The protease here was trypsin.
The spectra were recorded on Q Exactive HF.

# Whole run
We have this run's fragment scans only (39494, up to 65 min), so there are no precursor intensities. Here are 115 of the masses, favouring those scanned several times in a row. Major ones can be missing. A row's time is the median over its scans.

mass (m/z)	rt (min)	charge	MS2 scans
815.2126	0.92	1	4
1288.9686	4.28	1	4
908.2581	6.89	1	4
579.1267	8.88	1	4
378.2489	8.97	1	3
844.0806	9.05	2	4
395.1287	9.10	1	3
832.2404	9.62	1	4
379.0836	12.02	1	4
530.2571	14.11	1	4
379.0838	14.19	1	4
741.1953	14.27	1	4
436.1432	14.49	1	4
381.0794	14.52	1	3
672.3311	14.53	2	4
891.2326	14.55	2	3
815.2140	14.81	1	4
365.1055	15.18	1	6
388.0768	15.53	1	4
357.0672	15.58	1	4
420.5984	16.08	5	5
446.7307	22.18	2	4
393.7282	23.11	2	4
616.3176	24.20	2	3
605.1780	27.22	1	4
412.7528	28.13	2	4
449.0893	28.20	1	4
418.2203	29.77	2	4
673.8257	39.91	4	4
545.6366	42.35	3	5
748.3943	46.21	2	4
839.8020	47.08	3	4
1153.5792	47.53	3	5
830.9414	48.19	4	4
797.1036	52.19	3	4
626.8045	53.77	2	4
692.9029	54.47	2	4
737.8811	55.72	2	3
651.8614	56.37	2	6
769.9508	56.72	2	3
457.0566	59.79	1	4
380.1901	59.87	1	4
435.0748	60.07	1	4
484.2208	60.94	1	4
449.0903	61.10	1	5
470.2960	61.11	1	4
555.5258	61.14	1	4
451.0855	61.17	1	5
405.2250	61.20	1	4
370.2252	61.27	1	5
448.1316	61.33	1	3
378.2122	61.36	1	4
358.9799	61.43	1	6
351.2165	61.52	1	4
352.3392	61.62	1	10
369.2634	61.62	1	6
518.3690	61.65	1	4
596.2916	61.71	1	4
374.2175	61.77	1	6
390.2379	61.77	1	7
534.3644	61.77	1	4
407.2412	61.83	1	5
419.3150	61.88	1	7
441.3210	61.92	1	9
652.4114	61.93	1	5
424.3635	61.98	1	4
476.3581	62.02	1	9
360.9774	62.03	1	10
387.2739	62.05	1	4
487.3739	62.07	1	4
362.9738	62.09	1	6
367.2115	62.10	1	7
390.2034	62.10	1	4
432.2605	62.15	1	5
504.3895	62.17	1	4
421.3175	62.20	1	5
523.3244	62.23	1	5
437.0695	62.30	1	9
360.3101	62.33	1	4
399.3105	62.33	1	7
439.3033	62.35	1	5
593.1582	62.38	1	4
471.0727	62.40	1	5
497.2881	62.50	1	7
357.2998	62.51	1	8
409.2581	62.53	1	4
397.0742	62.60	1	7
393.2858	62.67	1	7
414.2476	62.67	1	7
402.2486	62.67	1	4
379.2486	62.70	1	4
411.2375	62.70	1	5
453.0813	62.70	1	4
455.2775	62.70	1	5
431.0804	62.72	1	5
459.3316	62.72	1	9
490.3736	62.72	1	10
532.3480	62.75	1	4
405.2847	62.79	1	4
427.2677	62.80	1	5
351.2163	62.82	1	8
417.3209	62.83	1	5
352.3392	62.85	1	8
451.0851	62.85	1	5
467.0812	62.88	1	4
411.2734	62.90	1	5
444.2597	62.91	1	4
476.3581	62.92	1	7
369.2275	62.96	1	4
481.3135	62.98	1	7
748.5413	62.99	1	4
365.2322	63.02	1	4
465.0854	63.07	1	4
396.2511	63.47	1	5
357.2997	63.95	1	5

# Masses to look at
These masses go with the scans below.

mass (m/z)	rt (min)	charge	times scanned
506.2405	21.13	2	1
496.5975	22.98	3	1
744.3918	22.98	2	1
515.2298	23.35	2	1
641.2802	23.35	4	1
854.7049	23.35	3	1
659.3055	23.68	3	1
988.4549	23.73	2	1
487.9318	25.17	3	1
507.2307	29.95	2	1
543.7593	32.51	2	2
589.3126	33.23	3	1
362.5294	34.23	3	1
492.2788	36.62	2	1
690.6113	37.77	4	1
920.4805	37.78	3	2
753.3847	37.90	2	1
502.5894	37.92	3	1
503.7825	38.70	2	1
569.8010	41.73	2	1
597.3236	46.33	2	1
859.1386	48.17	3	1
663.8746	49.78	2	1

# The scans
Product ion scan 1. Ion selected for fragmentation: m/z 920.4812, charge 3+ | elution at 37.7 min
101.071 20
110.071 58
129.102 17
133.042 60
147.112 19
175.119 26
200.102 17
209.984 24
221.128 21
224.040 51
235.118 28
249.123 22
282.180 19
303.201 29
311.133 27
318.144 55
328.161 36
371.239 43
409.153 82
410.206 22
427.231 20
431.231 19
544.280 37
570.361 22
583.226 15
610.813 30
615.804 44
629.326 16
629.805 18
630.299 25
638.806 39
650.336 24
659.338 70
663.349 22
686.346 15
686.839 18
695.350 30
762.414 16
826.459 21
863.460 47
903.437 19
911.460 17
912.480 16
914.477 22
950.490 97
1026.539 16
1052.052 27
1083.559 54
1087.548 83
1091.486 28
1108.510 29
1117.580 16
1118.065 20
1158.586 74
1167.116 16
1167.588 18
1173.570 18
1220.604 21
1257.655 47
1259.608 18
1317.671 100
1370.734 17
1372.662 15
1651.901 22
What each peak is: 101.071 a1, 110.071 imm(H), 175.119 y1, 200.102 b2, 282.180 int PAL, 311.133 b3-NH3, 328.161 b3, 371.239 y3, 410.206 b4-NH3, 427.231 b4, 544.280 y9 2+, 629.326 y11 2+, 629.805 b12-H2O 2+, 630.299 b12-NH3 2+, 638.806 b12 2+, 663.349 y5, 686.346 b13-H2O 2+, 686.839 b13-NH3 2+, 695.350 b13 2+, 762.414 y6, 826.459 y15 2+, 863.460 y7, 914.477 p-H2O 3+, 950.490 y8, 1052.052 y19 2+, 1087.548 y9, 1091.486 b10-NH3, 1108.510 b10, 1117.580 y20 2+, 1158.586 y10, 1257.655 y11, 1370.734 y12, 1372.662 b13-NH3, 1651.901 y15
Suggested sequence: QAQVVMHDQAPALIVAHSTVYEPVR (almost certain)

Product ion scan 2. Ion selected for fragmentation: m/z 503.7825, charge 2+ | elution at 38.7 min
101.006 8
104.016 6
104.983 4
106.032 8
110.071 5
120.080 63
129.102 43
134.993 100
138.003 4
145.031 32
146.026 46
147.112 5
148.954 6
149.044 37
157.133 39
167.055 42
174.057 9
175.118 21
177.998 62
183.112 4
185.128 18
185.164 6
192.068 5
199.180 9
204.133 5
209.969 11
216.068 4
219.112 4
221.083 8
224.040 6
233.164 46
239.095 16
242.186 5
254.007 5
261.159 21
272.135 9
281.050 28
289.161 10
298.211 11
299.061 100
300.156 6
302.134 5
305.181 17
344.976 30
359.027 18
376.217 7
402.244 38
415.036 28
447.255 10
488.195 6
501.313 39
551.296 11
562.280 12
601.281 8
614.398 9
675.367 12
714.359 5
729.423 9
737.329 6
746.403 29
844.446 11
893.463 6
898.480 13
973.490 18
What each peak is: 120.080 imm(F), 129.102 y1-H2O, 147.112 y1, 204.133 y2, 233.164 a2, 261.159 b2, 305.181 y3, 376.217 y4, 447.255 y5, 562.280 y6, 675.367 y7, 746.403 y8, 893.463 y9
Suggested sequence: LFALDAATGK (almost certain)
Likely co-fragmented peptide: ALLLKEDDIVINR, charge 3, m/z 504.63; its peaks: 175.118 y1, 185.128 b2, 289.161 y2, 298.211 b3, 402.244 y3, 501.313 y4, 614.398 y5, 729.423 y6, 844.446 y7, 898.480 b8, 973.490 y8

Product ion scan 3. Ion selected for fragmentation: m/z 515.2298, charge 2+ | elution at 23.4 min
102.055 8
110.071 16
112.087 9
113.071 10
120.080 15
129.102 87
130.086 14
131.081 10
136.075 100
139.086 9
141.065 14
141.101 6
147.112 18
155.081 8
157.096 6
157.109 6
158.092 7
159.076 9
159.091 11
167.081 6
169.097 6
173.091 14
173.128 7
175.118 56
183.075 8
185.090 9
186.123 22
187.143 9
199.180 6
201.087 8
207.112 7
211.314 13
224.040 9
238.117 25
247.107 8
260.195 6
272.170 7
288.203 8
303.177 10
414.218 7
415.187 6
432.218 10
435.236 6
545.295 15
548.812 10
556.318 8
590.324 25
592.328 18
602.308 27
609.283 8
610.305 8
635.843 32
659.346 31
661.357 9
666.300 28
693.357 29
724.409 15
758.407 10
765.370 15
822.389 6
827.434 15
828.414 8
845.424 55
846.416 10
What each peak is: 102.055 a1, 112.087 imm(R-NH3), 136.075 imm(Y), 157.109 y1-H2O, 158.092 y1-NH3, 173.091 a2, 175.118 y1, 183.075 b2-H2O, 201.087 b2, 288.203 y2, 415.187 y6 2+, 435.236 y3, 602.308 y5-CH4SO, 609.283 y4, 666.300 y5, 765.370 y6-CH4SO
Suggested sequence: EAYGC[+71.0371]M[+15.9949]LR (highly likely)

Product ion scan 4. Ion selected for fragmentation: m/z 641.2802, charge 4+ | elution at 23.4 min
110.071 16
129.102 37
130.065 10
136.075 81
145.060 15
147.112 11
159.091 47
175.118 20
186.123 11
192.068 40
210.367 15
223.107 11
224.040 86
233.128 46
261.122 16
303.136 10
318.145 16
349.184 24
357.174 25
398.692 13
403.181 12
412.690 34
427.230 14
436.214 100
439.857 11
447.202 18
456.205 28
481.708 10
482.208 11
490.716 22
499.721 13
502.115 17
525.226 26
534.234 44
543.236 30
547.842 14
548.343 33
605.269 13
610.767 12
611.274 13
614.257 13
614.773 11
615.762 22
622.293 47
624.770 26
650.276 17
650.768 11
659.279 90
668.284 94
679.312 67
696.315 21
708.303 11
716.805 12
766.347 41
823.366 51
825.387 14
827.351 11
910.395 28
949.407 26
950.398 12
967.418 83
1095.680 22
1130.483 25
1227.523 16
What each peak is: 110.071 imm(H), 136.075 imm(Y), 145.060 int GS, 159.091 imm(W), 175.118 y1, 233.128 int PY-CO, 261.122 int PY, 303.136 y5-NH3 2+, 318.145 int PYG, 349.184 y3, 403.181 y8-H2O 2+, 412.690 b9 2+, 436.214 y4, 447.202 b10-H2O 2+, 456.205 b10 2+, 490.716 b11-H2O 2+, 499.721 b11 2+, 534.234 b12-H2O 2+, 543.236 b12 2+, 605.269 y5-NH3, 615.762 b13-H2O 2+, 622.293 y5, 624.770 b13 2+, 659.279 b14-H2O 2+, 668.284 b14 2+, 679.312 y6, 696.315 b8, 708.303 b15-NH3 2+, 716.805 b15 2+, 766.347 y7, 823.366 y8, 910.395 y9, 949.407 y10-H2O, 950.398 y10-NH3, 967.418 y10, 1130.483 y11, 1227.523 y12
Suggested sequence: GRHGSGSGQSSSYSPYGSGSGWSSSR (almost certain)

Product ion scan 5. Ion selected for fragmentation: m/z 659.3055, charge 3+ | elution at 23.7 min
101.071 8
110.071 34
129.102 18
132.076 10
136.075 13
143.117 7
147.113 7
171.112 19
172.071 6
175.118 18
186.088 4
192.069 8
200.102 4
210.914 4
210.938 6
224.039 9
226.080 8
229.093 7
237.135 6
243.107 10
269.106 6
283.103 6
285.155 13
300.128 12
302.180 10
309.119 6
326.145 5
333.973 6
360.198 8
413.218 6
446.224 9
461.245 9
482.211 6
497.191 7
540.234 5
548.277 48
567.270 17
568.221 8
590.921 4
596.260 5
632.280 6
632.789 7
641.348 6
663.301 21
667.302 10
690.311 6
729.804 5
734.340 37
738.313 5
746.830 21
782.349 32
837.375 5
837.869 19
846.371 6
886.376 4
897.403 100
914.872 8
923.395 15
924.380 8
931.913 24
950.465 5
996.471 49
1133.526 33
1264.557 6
What each peak is: 101.071 imm(Q), 110.071 imm(H), 136.075 imm(Y), 143.117 a2, 171.112 b2, 172.071 int GN, 175.118 y1, 186.088 int AN, 200.102 int QA, 229.093 int NN, 237.135 int HV, 243.107 int NQ, 269.106 int MH, 285.155 b3, 300.128 int GNQ, 360.198 y3, 461.245 y4, 482.211 b9-NH3 2+, 497.191 int NNMH, 548.277 y5, 567.270 y10 2+, 632.789 y11 2+, 663.301 y6, 734.340 y7, 738.313 y13-NH3 2+, 746.830 y13 2+, 782.349 y14 2+, 837.375 b16 2+, 837.869 y15-NH3 2+, 846.371 y15 2+, 897.403 y8, 923.395 y17-NH3 2+, 931.913 y17 2+, 996.471 y9, 1133.526 y10
Suggested sequence: LGNQANNMHVYADSTGQR (almost certain)

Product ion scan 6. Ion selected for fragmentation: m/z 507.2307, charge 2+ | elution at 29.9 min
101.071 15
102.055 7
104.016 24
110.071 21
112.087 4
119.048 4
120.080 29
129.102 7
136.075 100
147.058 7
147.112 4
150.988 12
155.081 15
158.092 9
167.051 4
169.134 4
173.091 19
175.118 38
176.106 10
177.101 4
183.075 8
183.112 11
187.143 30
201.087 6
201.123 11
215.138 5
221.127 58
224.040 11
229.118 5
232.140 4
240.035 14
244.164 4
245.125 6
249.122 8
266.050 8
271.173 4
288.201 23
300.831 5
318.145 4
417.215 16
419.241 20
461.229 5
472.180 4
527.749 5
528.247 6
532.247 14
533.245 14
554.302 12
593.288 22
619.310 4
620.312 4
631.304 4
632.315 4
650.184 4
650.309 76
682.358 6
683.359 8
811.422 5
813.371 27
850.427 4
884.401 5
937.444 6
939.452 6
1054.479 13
Relative to scan 3, this peptide measures about 16.00 Da lighter. Recurring here: that scan's b2, y1 and y2. Shifted by that mass: scan 3's y3 to 419.241, y4 to 593.288, y5 to 650.309.
What each peak is: 102.055 a1, 112.087 imm(R-NH3), 136.075 imm(Y), 158.092 y1-NH3, 173.091 a2, 175.118 y1, 183.075 b2-H2O, 201.087 b2, 271.173 y2-NH3, 288.201 y2, 419.241 y3, 593.288 y4, 650.309 y5, 813.371 y6, 884.401 y7
Suggested sequence: EAYGC[+71.0371]MLR (highly likely)

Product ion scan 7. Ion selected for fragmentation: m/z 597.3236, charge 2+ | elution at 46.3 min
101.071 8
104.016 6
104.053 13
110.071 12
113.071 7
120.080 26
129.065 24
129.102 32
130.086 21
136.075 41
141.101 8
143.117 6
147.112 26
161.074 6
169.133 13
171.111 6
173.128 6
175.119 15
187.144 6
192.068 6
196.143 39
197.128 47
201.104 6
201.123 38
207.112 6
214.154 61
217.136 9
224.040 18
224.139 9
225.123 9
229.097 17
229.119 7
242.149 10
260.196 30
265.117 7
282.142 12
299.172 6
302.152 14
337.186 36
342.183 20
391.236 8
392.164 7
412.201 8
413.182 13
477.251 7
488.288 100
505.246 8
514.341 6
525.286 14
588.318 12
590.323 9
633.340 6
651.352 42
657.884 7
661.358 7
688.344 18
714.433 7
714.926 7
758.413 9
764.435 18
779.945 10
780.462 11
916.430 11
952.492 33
What each peak is: 101.071 a1, 104.053 imm(M), 129.102 y1-H2O, 130.086 y1-NH3, 136.075 imm(Y), 143.117 int IG-CO, 147.112 y1, 171.111 int IG, 214.154 a2, 224.139 b2-H2O, 225.123 b2-NH3, 242.149 b2, 260.196 y2, 282.142 b3-NH3, 299.172 b3, 302.152 int IGM, 342.183 int PML, 391.236 y3, 392.164 int YPM, 412.201 b4-H2O, 413.182 b4-NH3, 488.288 y4, 505.246 int MIYP, 525.286 b5-H2O, 588.318 p-H2O 2+, 651.352 y5, 688.344 b6-H2O, 764.435 y6, 916.430 b8-H2O, 952.492 y8
Suggested sequence: QIGMIYPMLK (almost certain)

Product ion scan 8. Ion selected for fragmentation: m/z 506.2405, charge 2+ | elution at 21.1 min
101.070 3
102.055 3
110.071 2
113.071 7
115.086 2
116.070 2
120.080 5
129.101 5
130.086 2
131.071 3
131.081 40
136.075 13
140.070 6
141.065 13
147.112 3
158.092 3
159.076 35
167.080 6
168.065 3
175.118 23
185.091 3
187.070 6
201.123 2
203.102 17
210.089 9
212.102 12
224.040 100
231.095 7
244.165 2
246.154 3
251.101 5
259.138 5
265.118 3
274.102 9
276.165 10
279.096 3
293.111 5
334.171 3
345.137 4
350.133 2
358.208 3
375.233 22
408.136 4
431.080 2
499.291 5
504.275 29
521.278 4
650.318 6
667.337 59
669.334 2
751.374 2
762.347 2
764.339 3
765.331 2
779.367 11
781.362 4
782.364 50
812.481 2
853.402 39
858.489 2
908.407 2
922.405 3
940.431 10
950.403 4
What each peak is: 102.055 imm(E), 131.081 a2, 136.075 imm(Y), 141.065 b2-H2O, 158.092 y1-NH3, 159.076 b2, 175.118 y1, 187.070 int AD, 201.123 int VT, 212.102 b3-H2O, 251.101 int DY-CO, 259.138 y2-NH3, 265.118 int YE-CO, 274.102 int SAD, 276.165 y2, 279.096 int DY, 293.111 int YE, 334.171 y5 2+, 345.137 b4, 350.133 int ADY, 358.208 y3-NH3, 375.233 y3, 408.136 int DYE, 504.275 y4, 667.337 y5, 765.331 y6-NH3, 782.364 y6, 853.402 y7, 940.431 y8
Suggested sequence: ASADYEVTR (almost certain)
Likely co-fragmented peptide: TEEEQFAR, charge 2, m/z 505.23; its peaks: 231.095 b2, 246.154 y2, 521.278 y4, 650.318 y5, 779.367 y6, 908.407 y7

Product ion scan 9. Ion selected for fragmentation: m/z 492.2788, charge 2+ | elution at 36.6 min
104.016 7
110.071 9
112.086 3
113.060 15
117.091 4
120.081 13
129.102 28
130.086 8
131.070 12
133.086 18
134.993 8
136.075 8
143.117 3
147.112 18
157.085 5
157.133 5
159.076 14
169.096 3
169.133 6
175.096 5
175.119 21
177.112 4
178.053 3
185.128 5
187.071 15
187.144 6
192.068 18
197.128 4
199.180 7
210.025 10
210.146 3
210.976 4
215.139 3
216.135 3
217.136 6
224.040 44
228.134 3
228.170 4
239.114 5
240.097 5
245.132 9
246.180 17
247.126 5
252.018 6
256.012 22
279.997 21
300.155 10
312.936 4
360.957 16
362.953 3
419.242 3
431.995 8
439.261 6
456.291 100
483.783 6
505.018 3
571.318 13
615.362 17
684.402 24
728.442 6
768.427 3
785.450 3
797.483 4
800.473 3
What each peak is: 112.086 imm(R-NH3), 159.076 a2, 175.119 y1, 187.071 b2, 300.155 b3, 439.261 y4-NH3, 456.291 y4, 571.318 y5, 684.402 y6, 797.483 y7
Suggested sequence: DAILDPAIR (highly likely)

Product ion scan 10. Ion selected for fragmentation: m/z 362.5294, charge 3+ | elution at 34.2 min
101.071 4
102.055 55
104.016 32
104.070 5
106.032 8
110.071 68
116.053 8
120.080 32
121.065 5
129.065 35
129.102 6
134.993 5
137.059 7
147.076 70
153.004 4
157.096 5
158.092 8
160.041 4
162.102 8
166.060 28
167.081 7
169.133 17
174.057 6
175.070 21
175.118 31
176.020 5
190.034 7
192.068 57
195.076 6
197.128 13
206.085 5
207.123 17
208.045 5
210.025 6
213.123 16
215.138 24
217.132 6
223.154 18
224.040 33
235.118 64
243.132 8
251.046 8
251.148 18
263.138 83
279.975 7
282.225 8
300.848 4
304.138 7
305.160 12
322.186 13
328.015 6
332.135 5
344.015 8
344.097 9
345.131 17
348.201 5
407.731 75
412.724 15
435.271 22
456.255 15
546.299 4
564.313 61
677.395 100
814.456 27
What each peak is: 102.055 imm(E), 110.071 imm(H), 120.080 imm(F), 147.076 a2, 158.092 y1-NH3, 175.070 b2, 175.118 y1, 207.123 int PH-CO, 215.138 int LE-CO, 223.154 int HL-CO, 235.118 int PH, 243.132 int LE, 251.148 int HL, 305.160 y2-NH3, 322.186 y2, 348.201 int PHL, 407.731 y6 2+, 435.271 y3, 456.255 y7 2+, 546.299 y4-H2O, 564.313 y4, 677.395 y5, 814.456 y6
Suggested sequence: SSPHLELFR (almost certain)

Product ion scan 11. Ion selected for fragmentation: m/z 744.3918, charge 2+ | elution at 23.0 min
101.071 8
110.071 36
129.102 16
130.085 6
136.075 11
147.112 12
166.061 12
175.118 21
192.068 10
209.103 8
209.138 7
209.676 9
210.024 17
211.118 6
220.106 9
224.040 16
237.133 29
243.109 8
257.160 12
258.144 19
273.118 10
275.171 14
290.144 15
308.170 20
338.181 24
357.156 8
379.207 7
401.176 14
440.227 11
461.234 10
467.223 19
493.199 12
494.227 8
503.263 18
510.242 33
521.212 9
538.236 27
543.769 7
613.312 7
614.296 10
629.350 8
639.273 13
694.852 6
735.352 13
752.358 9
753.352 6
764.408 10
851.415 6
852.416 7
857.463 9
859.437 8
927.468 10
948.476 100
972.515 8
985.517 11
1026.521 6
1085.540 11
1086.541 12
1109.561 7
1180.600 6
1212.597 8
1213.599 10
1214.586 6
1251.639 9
What each peak is: 101.071 imm(Q), 110.071 imm(H), 129.102 y1-H2O, 130.085 y1-NH3, 147.112 y1, 209.138 a2, 237.133 b2, 257.160 y2-H2O, 258.144 y2-NH3, 275.171 y2, 308.170 b3, 357.156 int QPM, 379.207 b4, 503.263 y4, 614.296 y5-NH3, 629.350 b6, 694.852 y12 2+, 857.463 b8, 859.437 y7, 972.515 y8, 985.517 b9, 1109.561 y9, 1180.600 y10, 1213.599 b11, 1251.639 y11
Suggested sequence: VHAAHLLDQPMQK (almost certain)
Likely co-fragmented peptide: TGNQHPVLGDEYR, charge 2, m/z 743.36; its peaks: 175.118 y1, 273.118 b3, 338.181 y2, 401.176 b4, 467.223 y3, 538.236 b5, 639.273 y5, 752.358 y6, 948.476 y8, 1085.540 y9

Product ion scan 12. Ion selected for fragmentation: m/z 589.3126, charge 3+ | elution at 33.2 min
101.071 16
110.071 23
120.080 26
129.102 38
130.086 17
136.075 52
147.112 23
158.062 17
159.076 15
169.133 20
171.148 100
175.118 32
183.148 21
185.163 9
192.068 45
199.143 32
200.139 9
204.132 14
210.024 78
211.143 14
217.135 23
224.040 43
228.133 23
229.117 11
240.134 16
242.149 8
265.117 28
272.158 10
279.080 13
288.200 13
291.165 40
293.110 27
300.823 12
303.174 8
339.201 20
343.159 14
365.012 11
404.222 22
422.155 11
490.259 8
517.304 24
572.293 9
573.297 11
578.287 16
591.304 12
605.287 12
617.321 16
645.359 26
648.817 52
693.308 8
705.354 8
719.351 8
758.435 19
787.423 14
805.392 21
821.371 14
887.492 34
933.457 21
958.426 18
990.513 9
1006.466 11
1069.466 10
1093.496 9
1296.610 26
What each peak is: 101.071 imm(Q), 136.075 imm(Y), 175.118 y1, 229.117 b2, 303.174 y3, 339.201 b3-H2O, 645.359 y6, 648.817 y11 2+, 705.354 y12 2+, 933.457 y8, 1296.610 y11
Suggested sequence: DIKLYSLNC[+71.0371]TQLAGR (about even)

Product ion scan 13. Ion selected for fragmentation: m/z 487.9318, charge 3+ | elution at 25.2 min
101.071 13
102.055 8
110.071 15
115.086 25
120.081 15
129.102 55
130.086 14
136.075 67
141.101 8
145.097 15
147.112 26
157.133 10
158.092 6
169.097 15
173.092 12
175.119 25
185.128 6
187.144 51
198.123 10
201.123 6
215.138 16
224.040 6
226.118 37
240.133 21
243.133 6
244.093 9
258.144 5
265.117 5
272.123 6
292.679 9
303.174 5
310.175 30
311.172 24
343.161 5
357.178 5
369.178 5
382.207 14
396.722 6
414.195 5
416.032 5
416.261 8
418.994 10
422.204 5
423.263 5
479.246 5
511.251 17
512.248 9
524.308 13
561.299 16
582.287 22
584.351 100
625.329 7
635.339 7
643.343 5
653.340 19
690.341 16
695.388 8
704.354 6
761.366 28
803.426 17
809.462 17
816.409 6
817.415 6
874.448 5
What each peak is: 101.071 imm(Q), 102.055 imm(E), 141.101 a2, 158.092 y1-NH3, 169.097 b2, 175.119 y1, 240.133 b3, 272.123 int AAE, 292.679 y6 2+, 303.174 y3, 311.172 b4, 343.161 int AAAE, 369.178 int EAAP, 382.207 b5, 396.722 y8-NH3 2+, 416.261 y4, 511.251 b6, 582.287 b7, 584.351 y6, 695.388 y7-NH3, 809.462 y8
Suggested sequence: PAAAAEAAPQPALAGR (almost certain)

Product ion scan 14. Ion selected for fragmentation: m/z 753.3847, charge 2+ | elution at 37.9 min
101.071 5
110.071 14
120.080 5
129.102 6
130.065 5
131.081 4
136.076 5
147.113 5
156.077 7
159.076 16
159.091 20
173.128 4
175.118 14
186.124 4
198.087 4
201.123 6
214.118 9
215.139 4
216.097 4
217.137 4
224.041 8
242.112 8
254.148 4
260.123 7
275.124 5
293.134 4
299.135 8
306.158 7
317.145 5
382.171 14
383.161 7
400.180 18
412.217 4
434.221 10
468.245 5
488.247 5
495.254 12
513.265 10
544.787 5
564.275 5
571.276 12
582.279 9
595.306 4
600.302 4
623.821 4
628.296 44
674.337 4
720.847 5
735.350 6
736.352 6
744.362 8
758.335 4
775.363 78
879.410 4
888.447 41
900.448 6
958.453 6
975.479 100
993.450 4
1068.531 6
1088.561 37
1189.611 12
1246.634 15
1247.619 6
What each peak is: 101.071 imm(Q), 110.071 imm(H), 120.080 imm(F), 131.081 a2, 159.076 b2, 173.128 int LS-CO, 175.118 y1, 198.087 int GTG-H2O, 201.123 int LS, 215.139 int TL, 216.097 int GTG, 242.112 b3-H2O, 260.123 b3, 299.135 b4-H2O, 306.158 y2, 317.145 b4, 400.180 b5-H2O, 434.221 y3, 488.247 y8 2+, 513.265 b6-H2O, 544.787 y9 2+, 571.276 y4, 595.306 y10 2+, 600.302 b7-H2O, 623.821 y11 2+, 628.296 y5, 674.337 y12 2+, 758.335 y6-NH3, 775.363 y6, 888.447 y7, 958.453 y8-NH3, 975.479 y8, 1088.561 y9, 1189.611 y10, 1246.634 y11
Suggested sequence: TGTGTLSIFGHQMR (highly likely)

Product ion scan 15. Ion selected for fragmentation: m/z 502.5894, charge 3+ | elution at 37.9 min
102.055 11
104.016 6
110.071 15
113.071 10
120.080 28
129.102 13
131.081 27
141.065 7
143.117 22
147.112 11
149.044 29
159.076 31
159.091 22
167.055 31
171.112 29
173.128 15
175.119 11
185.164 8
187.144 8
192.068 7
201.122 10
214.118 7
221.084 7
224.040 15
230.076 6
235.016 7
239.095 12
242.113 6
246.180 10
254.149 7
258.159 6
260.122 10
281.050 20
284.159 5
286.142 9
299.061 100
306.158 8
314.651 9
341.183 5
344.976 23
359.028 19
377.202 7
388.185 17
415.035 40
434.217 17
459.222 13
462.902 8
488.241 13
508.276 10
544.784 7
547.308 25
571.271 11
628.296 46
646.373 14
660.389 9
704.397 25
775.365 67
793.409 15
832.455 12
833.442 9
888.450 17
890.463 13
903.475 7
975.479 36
Same neutral mass as scan 14, at another charge and at about the same time. Shared peaks include that scan's y3, y4, y5, y6, y7, y8, y8 2+ and y9 2+.
What each peak is: 110.071 imm(H), 120.080 imm(F), 131.081 a2, 141.065 b2-H2O, 159.076 b2, 175.119 y1, 242.113 b3-H2O, 260.122 b3, 286.142 y4 2+, 306.158 y2, 314.651 y5 2+, 388.185 y6 2+, 434.217 y3, 488.241 y8 2+, 544.784 y9 2+, 571.271 y4, 628.296 y5, 775.365 y6, 888.450 y7, 975.479 y8
Suggested sequence: TGTGTLSIFGHQMR (almost certain)
Likely co-fragmented peptide: LGEPVFDVK, charge 2, m/z 502.28; its peaks: 147.112 y1, 171.112 b2, 246.180 y2, 508.276 y4, 704.397 y6, 833.442 y7, 890.463 y8

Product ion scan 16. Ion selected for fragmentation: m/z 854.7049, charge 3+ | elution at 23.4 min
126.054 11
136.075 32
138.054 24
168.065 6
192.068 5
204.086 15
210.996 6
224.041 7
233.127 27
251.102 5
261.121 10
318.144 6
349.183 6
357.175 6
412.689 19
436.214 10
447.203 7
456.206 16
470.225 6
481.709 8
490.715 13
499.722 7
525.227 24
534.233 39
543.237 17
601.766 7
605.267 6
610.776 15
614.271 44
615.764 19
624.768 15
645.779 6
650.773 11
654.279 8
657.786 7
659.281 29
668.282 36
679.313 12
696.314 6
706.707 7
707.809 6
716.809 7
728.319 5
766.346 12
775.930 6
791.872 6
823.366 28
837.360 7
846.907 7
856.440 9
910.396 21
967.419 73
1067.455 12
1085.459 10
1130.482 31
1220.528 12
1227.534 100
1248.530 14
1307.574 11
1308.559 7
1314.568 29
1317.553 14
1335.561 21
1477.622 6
The same neutral mass as scan 4, in a different charge state and at about the same time. Shared peaks include that scan's y4, y6, y7, y8, y9, y10, y11 and y12.
What each peak is: 136.075 imm(Y), 233.127 int PY-CO, 251.102 int SY, 261.121 int PY, 318.144 int PYG, 349.183 y3, 412.689 b9 2+, 436.214 y4, 447.203 b10-H2O 2+, 456.206 b10 2+, 490.715 b11-H2O 2+, 499.722 b11 2+, 534.233 b12-H2O 2+, 543.237 b12 2+, 605.267 y5-NH3, 614.271 y12 2+, 615.764 b13-H2O 2+, 624.768 b13 2+, 657.786 y13 2+, 659.281 b14-H2O 2+, 668.282 b14 2+, 679.313 y6, 696.314 b8, 707.809 b15-H2O 2+, 716.809 b15 2+, 766.346 y7, 823.366 y8, 910.396 y9, 967.419 y10, 1067.455 b12-H2O, 1085.459 b12, 1130.482 y11, 1220.528 a13, 1227.534 y12, 1248.530 b13, 1307.574 a14, 1314.568 y13, 1317.553 b14-H2O, 1335.561 b14, 1477.622 y14
Suggested sequence: GRHGSGSGQSSSYSPYGSGSGWSSSR (almost certain)

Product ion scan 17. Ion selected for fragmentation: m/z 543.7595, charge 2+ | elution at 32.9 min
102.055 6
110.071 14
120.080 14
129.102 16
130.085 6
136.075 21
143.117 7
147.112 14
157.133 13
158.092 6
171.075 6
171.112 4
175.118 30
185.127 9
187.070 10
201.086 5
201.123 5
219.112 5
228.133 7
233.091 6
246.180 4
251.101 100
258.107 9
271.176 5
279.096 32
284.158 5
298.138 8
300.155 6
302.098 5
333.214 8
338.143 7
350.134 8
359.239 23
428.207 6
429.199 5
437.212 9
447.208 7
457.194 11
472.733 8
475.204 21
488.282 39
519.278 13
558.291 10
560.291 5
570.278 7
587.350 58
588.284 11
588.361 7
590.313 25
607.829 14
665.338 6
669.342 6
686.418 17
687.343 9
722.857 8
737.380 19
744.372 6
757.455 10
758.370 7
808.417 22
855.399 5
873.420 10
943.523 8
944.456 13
What each peak is: 102.055 imm(E), 120.080 imm(F), 129.102 y1-H2O, 130.085 y1-NH3, 136.075 imm(Y), 147.112 y1, 246.180 y2, 251.101 a2, 258.107 int AGE, 279.096 b2, 333.214 y3, 350.134 b3, 519.278 y5, 590.313 y6, 737.380 y7, 808.417 y8
Suggested sequence: DYAFAGESVK (almost certain)

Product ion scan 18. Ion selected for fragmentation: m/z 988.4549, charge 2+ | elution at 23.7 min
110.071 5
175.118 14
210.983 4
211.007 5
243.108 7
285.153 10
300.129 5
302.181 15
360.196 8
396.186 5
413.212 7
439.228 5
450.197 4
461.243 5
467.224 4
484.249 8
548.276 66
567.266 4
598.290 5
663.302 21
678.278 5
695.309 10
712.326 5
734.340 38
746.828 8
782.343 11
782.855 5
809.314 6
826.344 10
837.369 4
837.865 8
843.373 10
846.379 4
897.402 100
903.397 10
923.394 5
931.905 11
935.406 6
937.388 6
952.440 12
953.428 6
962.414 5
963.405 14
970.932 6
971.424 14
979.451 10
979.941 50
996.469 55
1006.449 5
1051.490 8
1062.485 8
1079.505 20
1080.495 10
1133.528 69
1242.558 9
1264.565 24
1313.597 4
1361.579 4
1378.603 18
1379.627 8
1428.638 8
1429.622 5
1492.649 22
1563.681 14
Same neutral mass as scan 5, in a different charge state and at about the same time. The peaks in common include that scan's y8, y9, y10, y10 2+, y13 2+, y14 2+, y15 2+ and y17 2+.
What each peak is: 110.071 imm(H), 175.118 y1, 243.108 int NQ, 285.153 b3, 300.129 int GNQ, 360.196 y3, 396.186 b4-NH3, 413.212 b4, 461.243 y4, 467.224 b5-NH3, 484.249 b5, 548.276 y5, 567.266 y10 2+, 598.290 b6, 663.302 y6, 695.309 b7-NH3, 712.326 b7, 734.340 y7, 746.828 y13 2+, 782.343 y14 2+, 826.344 b8-NH3, 837.369 b16 2+, 837.865 y15-NH3 2+, 843.373 b8, 846.379 y15 2+, 897.402 y8, 903.397 y16 2+, 923.394 y17-NH3 2+, 931.905 y17 2+, 962.414 b9-H2O, 963.405 b9-NH3, 979.451 p-H2O 2+, 979.941 p-NH3 2+, 996.469 y9, 1062.485 b10-NH3, 1079.505 b10, 1133.528 y10, 1242.558 b11, 1264.565 y11, 1313.597 b12, 1361.579 y12-NH3, 1378.603 y12, 1428.638 b13, 1492.649 y13, 1563.681 y14
Suggested sequence: LGNQANNMHVYADSTGQR (almost certain)

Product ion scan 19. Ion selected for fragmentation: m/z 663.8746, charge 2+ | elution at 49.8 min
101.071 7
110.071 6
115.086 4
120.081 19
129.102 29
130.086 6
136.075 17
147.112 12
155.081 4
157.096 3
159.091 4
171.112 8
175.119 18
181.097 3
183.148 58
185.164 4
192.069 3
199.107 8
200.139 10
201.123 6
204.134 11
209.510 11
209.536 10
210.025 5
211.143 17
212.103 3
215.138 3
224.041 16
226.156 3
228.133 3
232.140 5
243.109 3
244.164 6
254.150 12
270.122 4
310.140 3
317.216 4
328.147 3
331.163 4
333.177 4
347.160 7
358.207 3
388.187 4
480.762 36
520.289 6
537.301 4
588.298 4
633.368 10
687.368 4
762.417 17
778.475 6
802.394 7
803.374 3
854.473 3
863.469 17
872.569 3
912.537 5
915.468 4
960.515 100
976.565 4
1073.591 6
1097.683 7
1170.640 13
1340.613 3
What each peak is: 129.102 a2, 157.096 b2, 171.112 int PT-CO, 175.119 y1, 181.097 int PT-H2O, 183.148 int PL-CO, 199.107 int PT, 211.143 int PL, 215.138 int LT, 226.156 a3, 254.150 b3, 310.140 int PTE-H2O, 328.147 int PTE, 480.762 y8 2+, 520.289 y4, 537.301 y9 2+, 633.368 y5, 762.417 y6, 863.469 y7, 960.515 y8, 1073.591 y9, 1170.640 y10
Suggested sequence: GVPLPTELMLTR (almost certain)

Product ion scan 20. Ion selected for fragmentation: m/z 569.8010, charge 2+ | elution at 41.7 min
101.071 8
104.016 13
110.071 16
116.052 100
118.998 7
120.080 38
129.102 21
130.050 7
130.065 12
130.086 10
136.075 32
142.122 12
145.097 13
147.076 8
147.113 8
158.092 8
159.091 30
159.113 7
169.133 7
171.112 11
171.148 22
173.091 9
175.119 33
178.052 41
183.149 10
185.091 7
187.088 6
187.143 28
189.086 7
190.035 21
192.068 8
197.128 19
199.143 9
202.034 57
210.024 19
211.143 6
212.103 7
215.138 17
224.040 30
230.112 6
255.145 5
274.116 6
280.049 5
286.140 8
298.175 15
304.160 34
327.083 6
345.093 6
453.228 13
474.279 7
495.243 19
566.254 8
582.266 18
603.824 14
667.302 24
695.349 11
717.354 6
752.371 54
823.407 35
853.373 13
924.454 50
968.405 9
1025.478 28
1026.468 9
What each peak is: 120.080 imm(F), 158.092 y1-NH3, 175.119 y1, 187.143 a2, 197.128 b2-H2O, 212.103 int TAG-H2O, 215.138 b2, 230.112 int TAG, 298.175 b3-H2O, 453.228 y3, 582.266 y4, 695.349 y5, 752.371 y6, 823.407 y7, 924.454 y8
Suggested sequence: ITTAGLEFMR (almost certain)
Likely co-fragmented peptide: LGDWTFDER, charge 2, m/z 569.76; its peaks: 171.112 b2, 286.140 b3, 304.160 y2, 566.254 y4, 667.302 y5, 853.373 y6, 968.405 y7

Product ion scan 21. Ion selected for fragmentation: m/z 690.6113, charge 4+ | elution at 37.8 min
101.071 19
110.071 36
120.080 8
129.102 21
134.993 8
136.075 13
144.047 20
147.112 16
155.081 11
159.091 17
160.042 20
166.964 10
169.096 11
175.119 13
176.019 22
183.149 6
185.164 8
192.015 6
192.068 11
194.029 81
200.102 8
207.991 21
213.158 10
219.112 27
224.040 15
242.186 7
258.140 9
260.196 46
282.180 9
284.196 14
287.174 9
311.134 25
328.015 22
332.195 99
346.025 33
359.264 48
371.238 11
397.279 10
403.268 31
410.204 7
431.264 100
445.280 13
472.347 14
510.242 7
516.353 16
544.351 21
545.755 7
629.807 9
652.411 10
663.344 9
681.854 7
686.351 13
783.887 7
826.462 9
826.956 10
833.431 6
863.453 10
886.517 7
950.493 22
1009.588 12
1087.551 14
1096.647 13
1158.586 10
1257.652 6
The same neutral mass as scan 1, at another charge and at about the same time. Recurring here: scan 1's y3, y5, y7, y8, y9, y10, y11 and y15 2+.
What each peak is: 101.071 a1, 110.071 imm(H), 136.075 imm(Y), 175.119 y1, 200.102 b2, 282.180 int PAL, 284.196 int IVA, 311.134 b3-NH3, 371.238 y3, 397.279 int ALIV, 410.204 b4-NH3, 510.242 b9-H2O 2+, 545.755 b10-H2O 2+, 629.807 b12-H2O 2+, 663.344 y5, 686.351 p-NH3 4+, 826.462 y15 2+, 826.956 y15 2+ isotope, 863.453 y7, 950.493 y8, 1087.551 y9, 1158.586 y10, 1257.652 y11
Suggested sequence: QAQVVMHDQAPALIVAHSTVYEPVR (highly likely)

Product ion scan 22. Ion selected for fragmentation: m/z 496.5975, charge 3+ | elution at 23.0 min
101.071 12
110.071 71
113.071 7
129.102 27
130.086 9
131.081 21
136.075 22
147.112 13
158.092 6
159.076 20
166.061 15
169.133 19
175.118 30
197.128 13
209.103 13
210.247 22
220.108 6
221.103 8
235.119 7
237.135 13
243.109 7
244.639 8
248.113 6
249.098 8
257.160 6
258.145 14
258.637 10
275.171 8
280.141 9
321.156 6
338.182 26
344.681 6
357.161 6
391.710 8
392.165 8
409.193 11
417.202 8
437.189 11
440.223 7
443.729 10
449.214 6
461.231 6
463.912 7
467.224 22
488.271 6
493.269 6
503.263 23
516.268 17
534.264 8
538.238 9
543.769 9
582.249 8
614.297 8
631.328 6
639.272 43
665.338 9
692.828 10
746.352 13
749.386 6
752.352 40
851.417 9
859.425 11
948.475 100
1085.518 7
Same neutral mass as scan 11, at another charge and at about the same time. Shared peaks include scan 11's b2, y1, y2, y4 and y7.
What each peak is: 101.071 imm(Q), 110.071 imm(H), 129.102 y1-H2O, 130.086 y1-NH3, 147.112 y1, 237.135 b2, 257.160 y2-H2O, 258.145 y2-NH3, 258.637 b5 2+, 275.171 y2, 280.141 int HAA, 357.161 int QPM, 417.202 int HAAH, 488.271 a5, 493.269 b9 2+, 503.263 y4, 516.268 b5, 614.297 y5-NH3, 631.328 y5, 746.352 y6, 859.425 y7
Suggested sequence: VHAAHLLDQPMQK (almost certain)
Likely co-fragmented peptide: TGNQHPVLGDEYR, charge 3, m/z 495.91; its peaks: 159.076 b2, 175.118 y1, 338.182 y2, 467.224 y3, 538.238 b5, 582.249 y4, 639.272 y5, 752.352 y6, 948.475 y8

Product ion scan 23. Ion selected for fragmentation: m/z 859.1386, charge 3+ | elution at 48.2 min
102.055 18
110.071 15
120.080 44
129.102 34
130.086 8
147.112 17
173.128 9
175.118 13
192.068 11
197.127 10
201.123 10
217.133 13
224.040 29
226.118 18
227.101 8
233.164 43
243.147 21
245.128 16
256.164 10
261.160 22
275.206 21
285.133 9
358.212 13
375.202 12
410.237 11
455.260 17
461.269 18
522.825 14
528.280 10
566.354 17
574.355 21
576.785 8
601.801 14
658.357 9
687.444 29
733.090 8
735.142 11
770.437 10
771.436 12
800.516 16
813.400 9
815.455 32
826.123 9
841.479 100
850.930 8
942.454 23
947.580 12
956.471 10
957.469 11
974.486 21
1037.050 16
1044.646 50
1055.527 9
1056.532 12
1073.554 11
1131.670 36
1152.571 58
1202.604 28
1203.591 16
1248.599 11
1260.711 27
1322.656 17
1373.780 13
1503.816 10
What each peak is: 102.055 imm(E), 120.080 imm(F), 129.102 y1-H2O, 130.086 y1-NH3, 147.112 y1, 217.133 int PF-CO, 227.101 int PE, 233.164 a2, 243.147 b2-H2O, 245.128 int PF, 261.160 b2, 275.206 y2, 358.212 int PFI, 375.202 b3, 461.269 y4, 522.825 y9 2+, 528.280 b10-H2O 2+, 574.355 y5, 601.801 b11 2+, 658.357 b12 2+, 687.444 y6, 800.516 y7, 813.400 b7-NH3, 947.580 y8, 956.471 b9-H2O, 957.469 b9-NH3, 974.486 b9, 1037.050 y19 2+, 1044.646 y9, 1055.527 b10-H2O, 1056.532 b10-NH3, 1073.554 b10, 1131.670 y10, 1202.604 b11, 1260.711 y11, 1373.780 y12
Suggested sequence: FINKPETGSVELESPFILLADKK (almost certain)

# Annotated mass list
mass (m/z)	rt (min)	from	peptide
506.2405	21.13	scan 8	ASADYEVTR
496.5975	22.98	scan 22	VHAAHLLDQPMQK
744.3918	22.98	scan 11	VHAAHLLDQPMQK
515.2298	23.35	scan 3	EAYGC[+71.0371]M[+15.9949]LR
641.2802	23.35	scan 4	GRHGSGSGQSSSYSPYGSGSGWSSSR
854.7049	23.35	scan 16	GRHGSGSGQSSSYSPYGSGSGWSSSR
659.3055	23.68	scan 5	LGNQANNMHVYADSTGQR
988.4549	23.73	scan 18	LGNQANNMHVYADSTGQR
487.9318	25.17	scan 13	PAAAAEAAPQPALAGR
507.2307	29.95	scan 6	EAYGC[+71.0371]MLR
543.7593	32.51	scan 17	DYAFAGESVK
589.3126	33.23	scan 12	DIKLYSLNC[+71.0371]TQLAGR (uncertain)
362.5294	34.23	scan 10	SSPHLELFR
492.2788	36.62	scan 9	DAILDPAIR
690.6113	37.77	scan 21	QAQVVMHDQAPALIVAHSTVYEPVR
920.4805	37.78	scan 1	QAQVVMHDQAPALIVAHSTVYEPVR
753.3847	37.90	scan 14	TGTGTLSIFGHQMR
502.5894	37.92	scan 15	TGTGTLSIFGHQMR
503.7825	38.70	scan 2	LFALDAATGK
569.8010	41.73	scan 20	ITTAGLEFMR
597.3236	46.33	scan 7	QIGMIYPMLK
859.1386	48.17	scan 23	FINKPETGSVELESPFILLADKK
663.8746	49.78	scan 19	GVPLPTELMLTR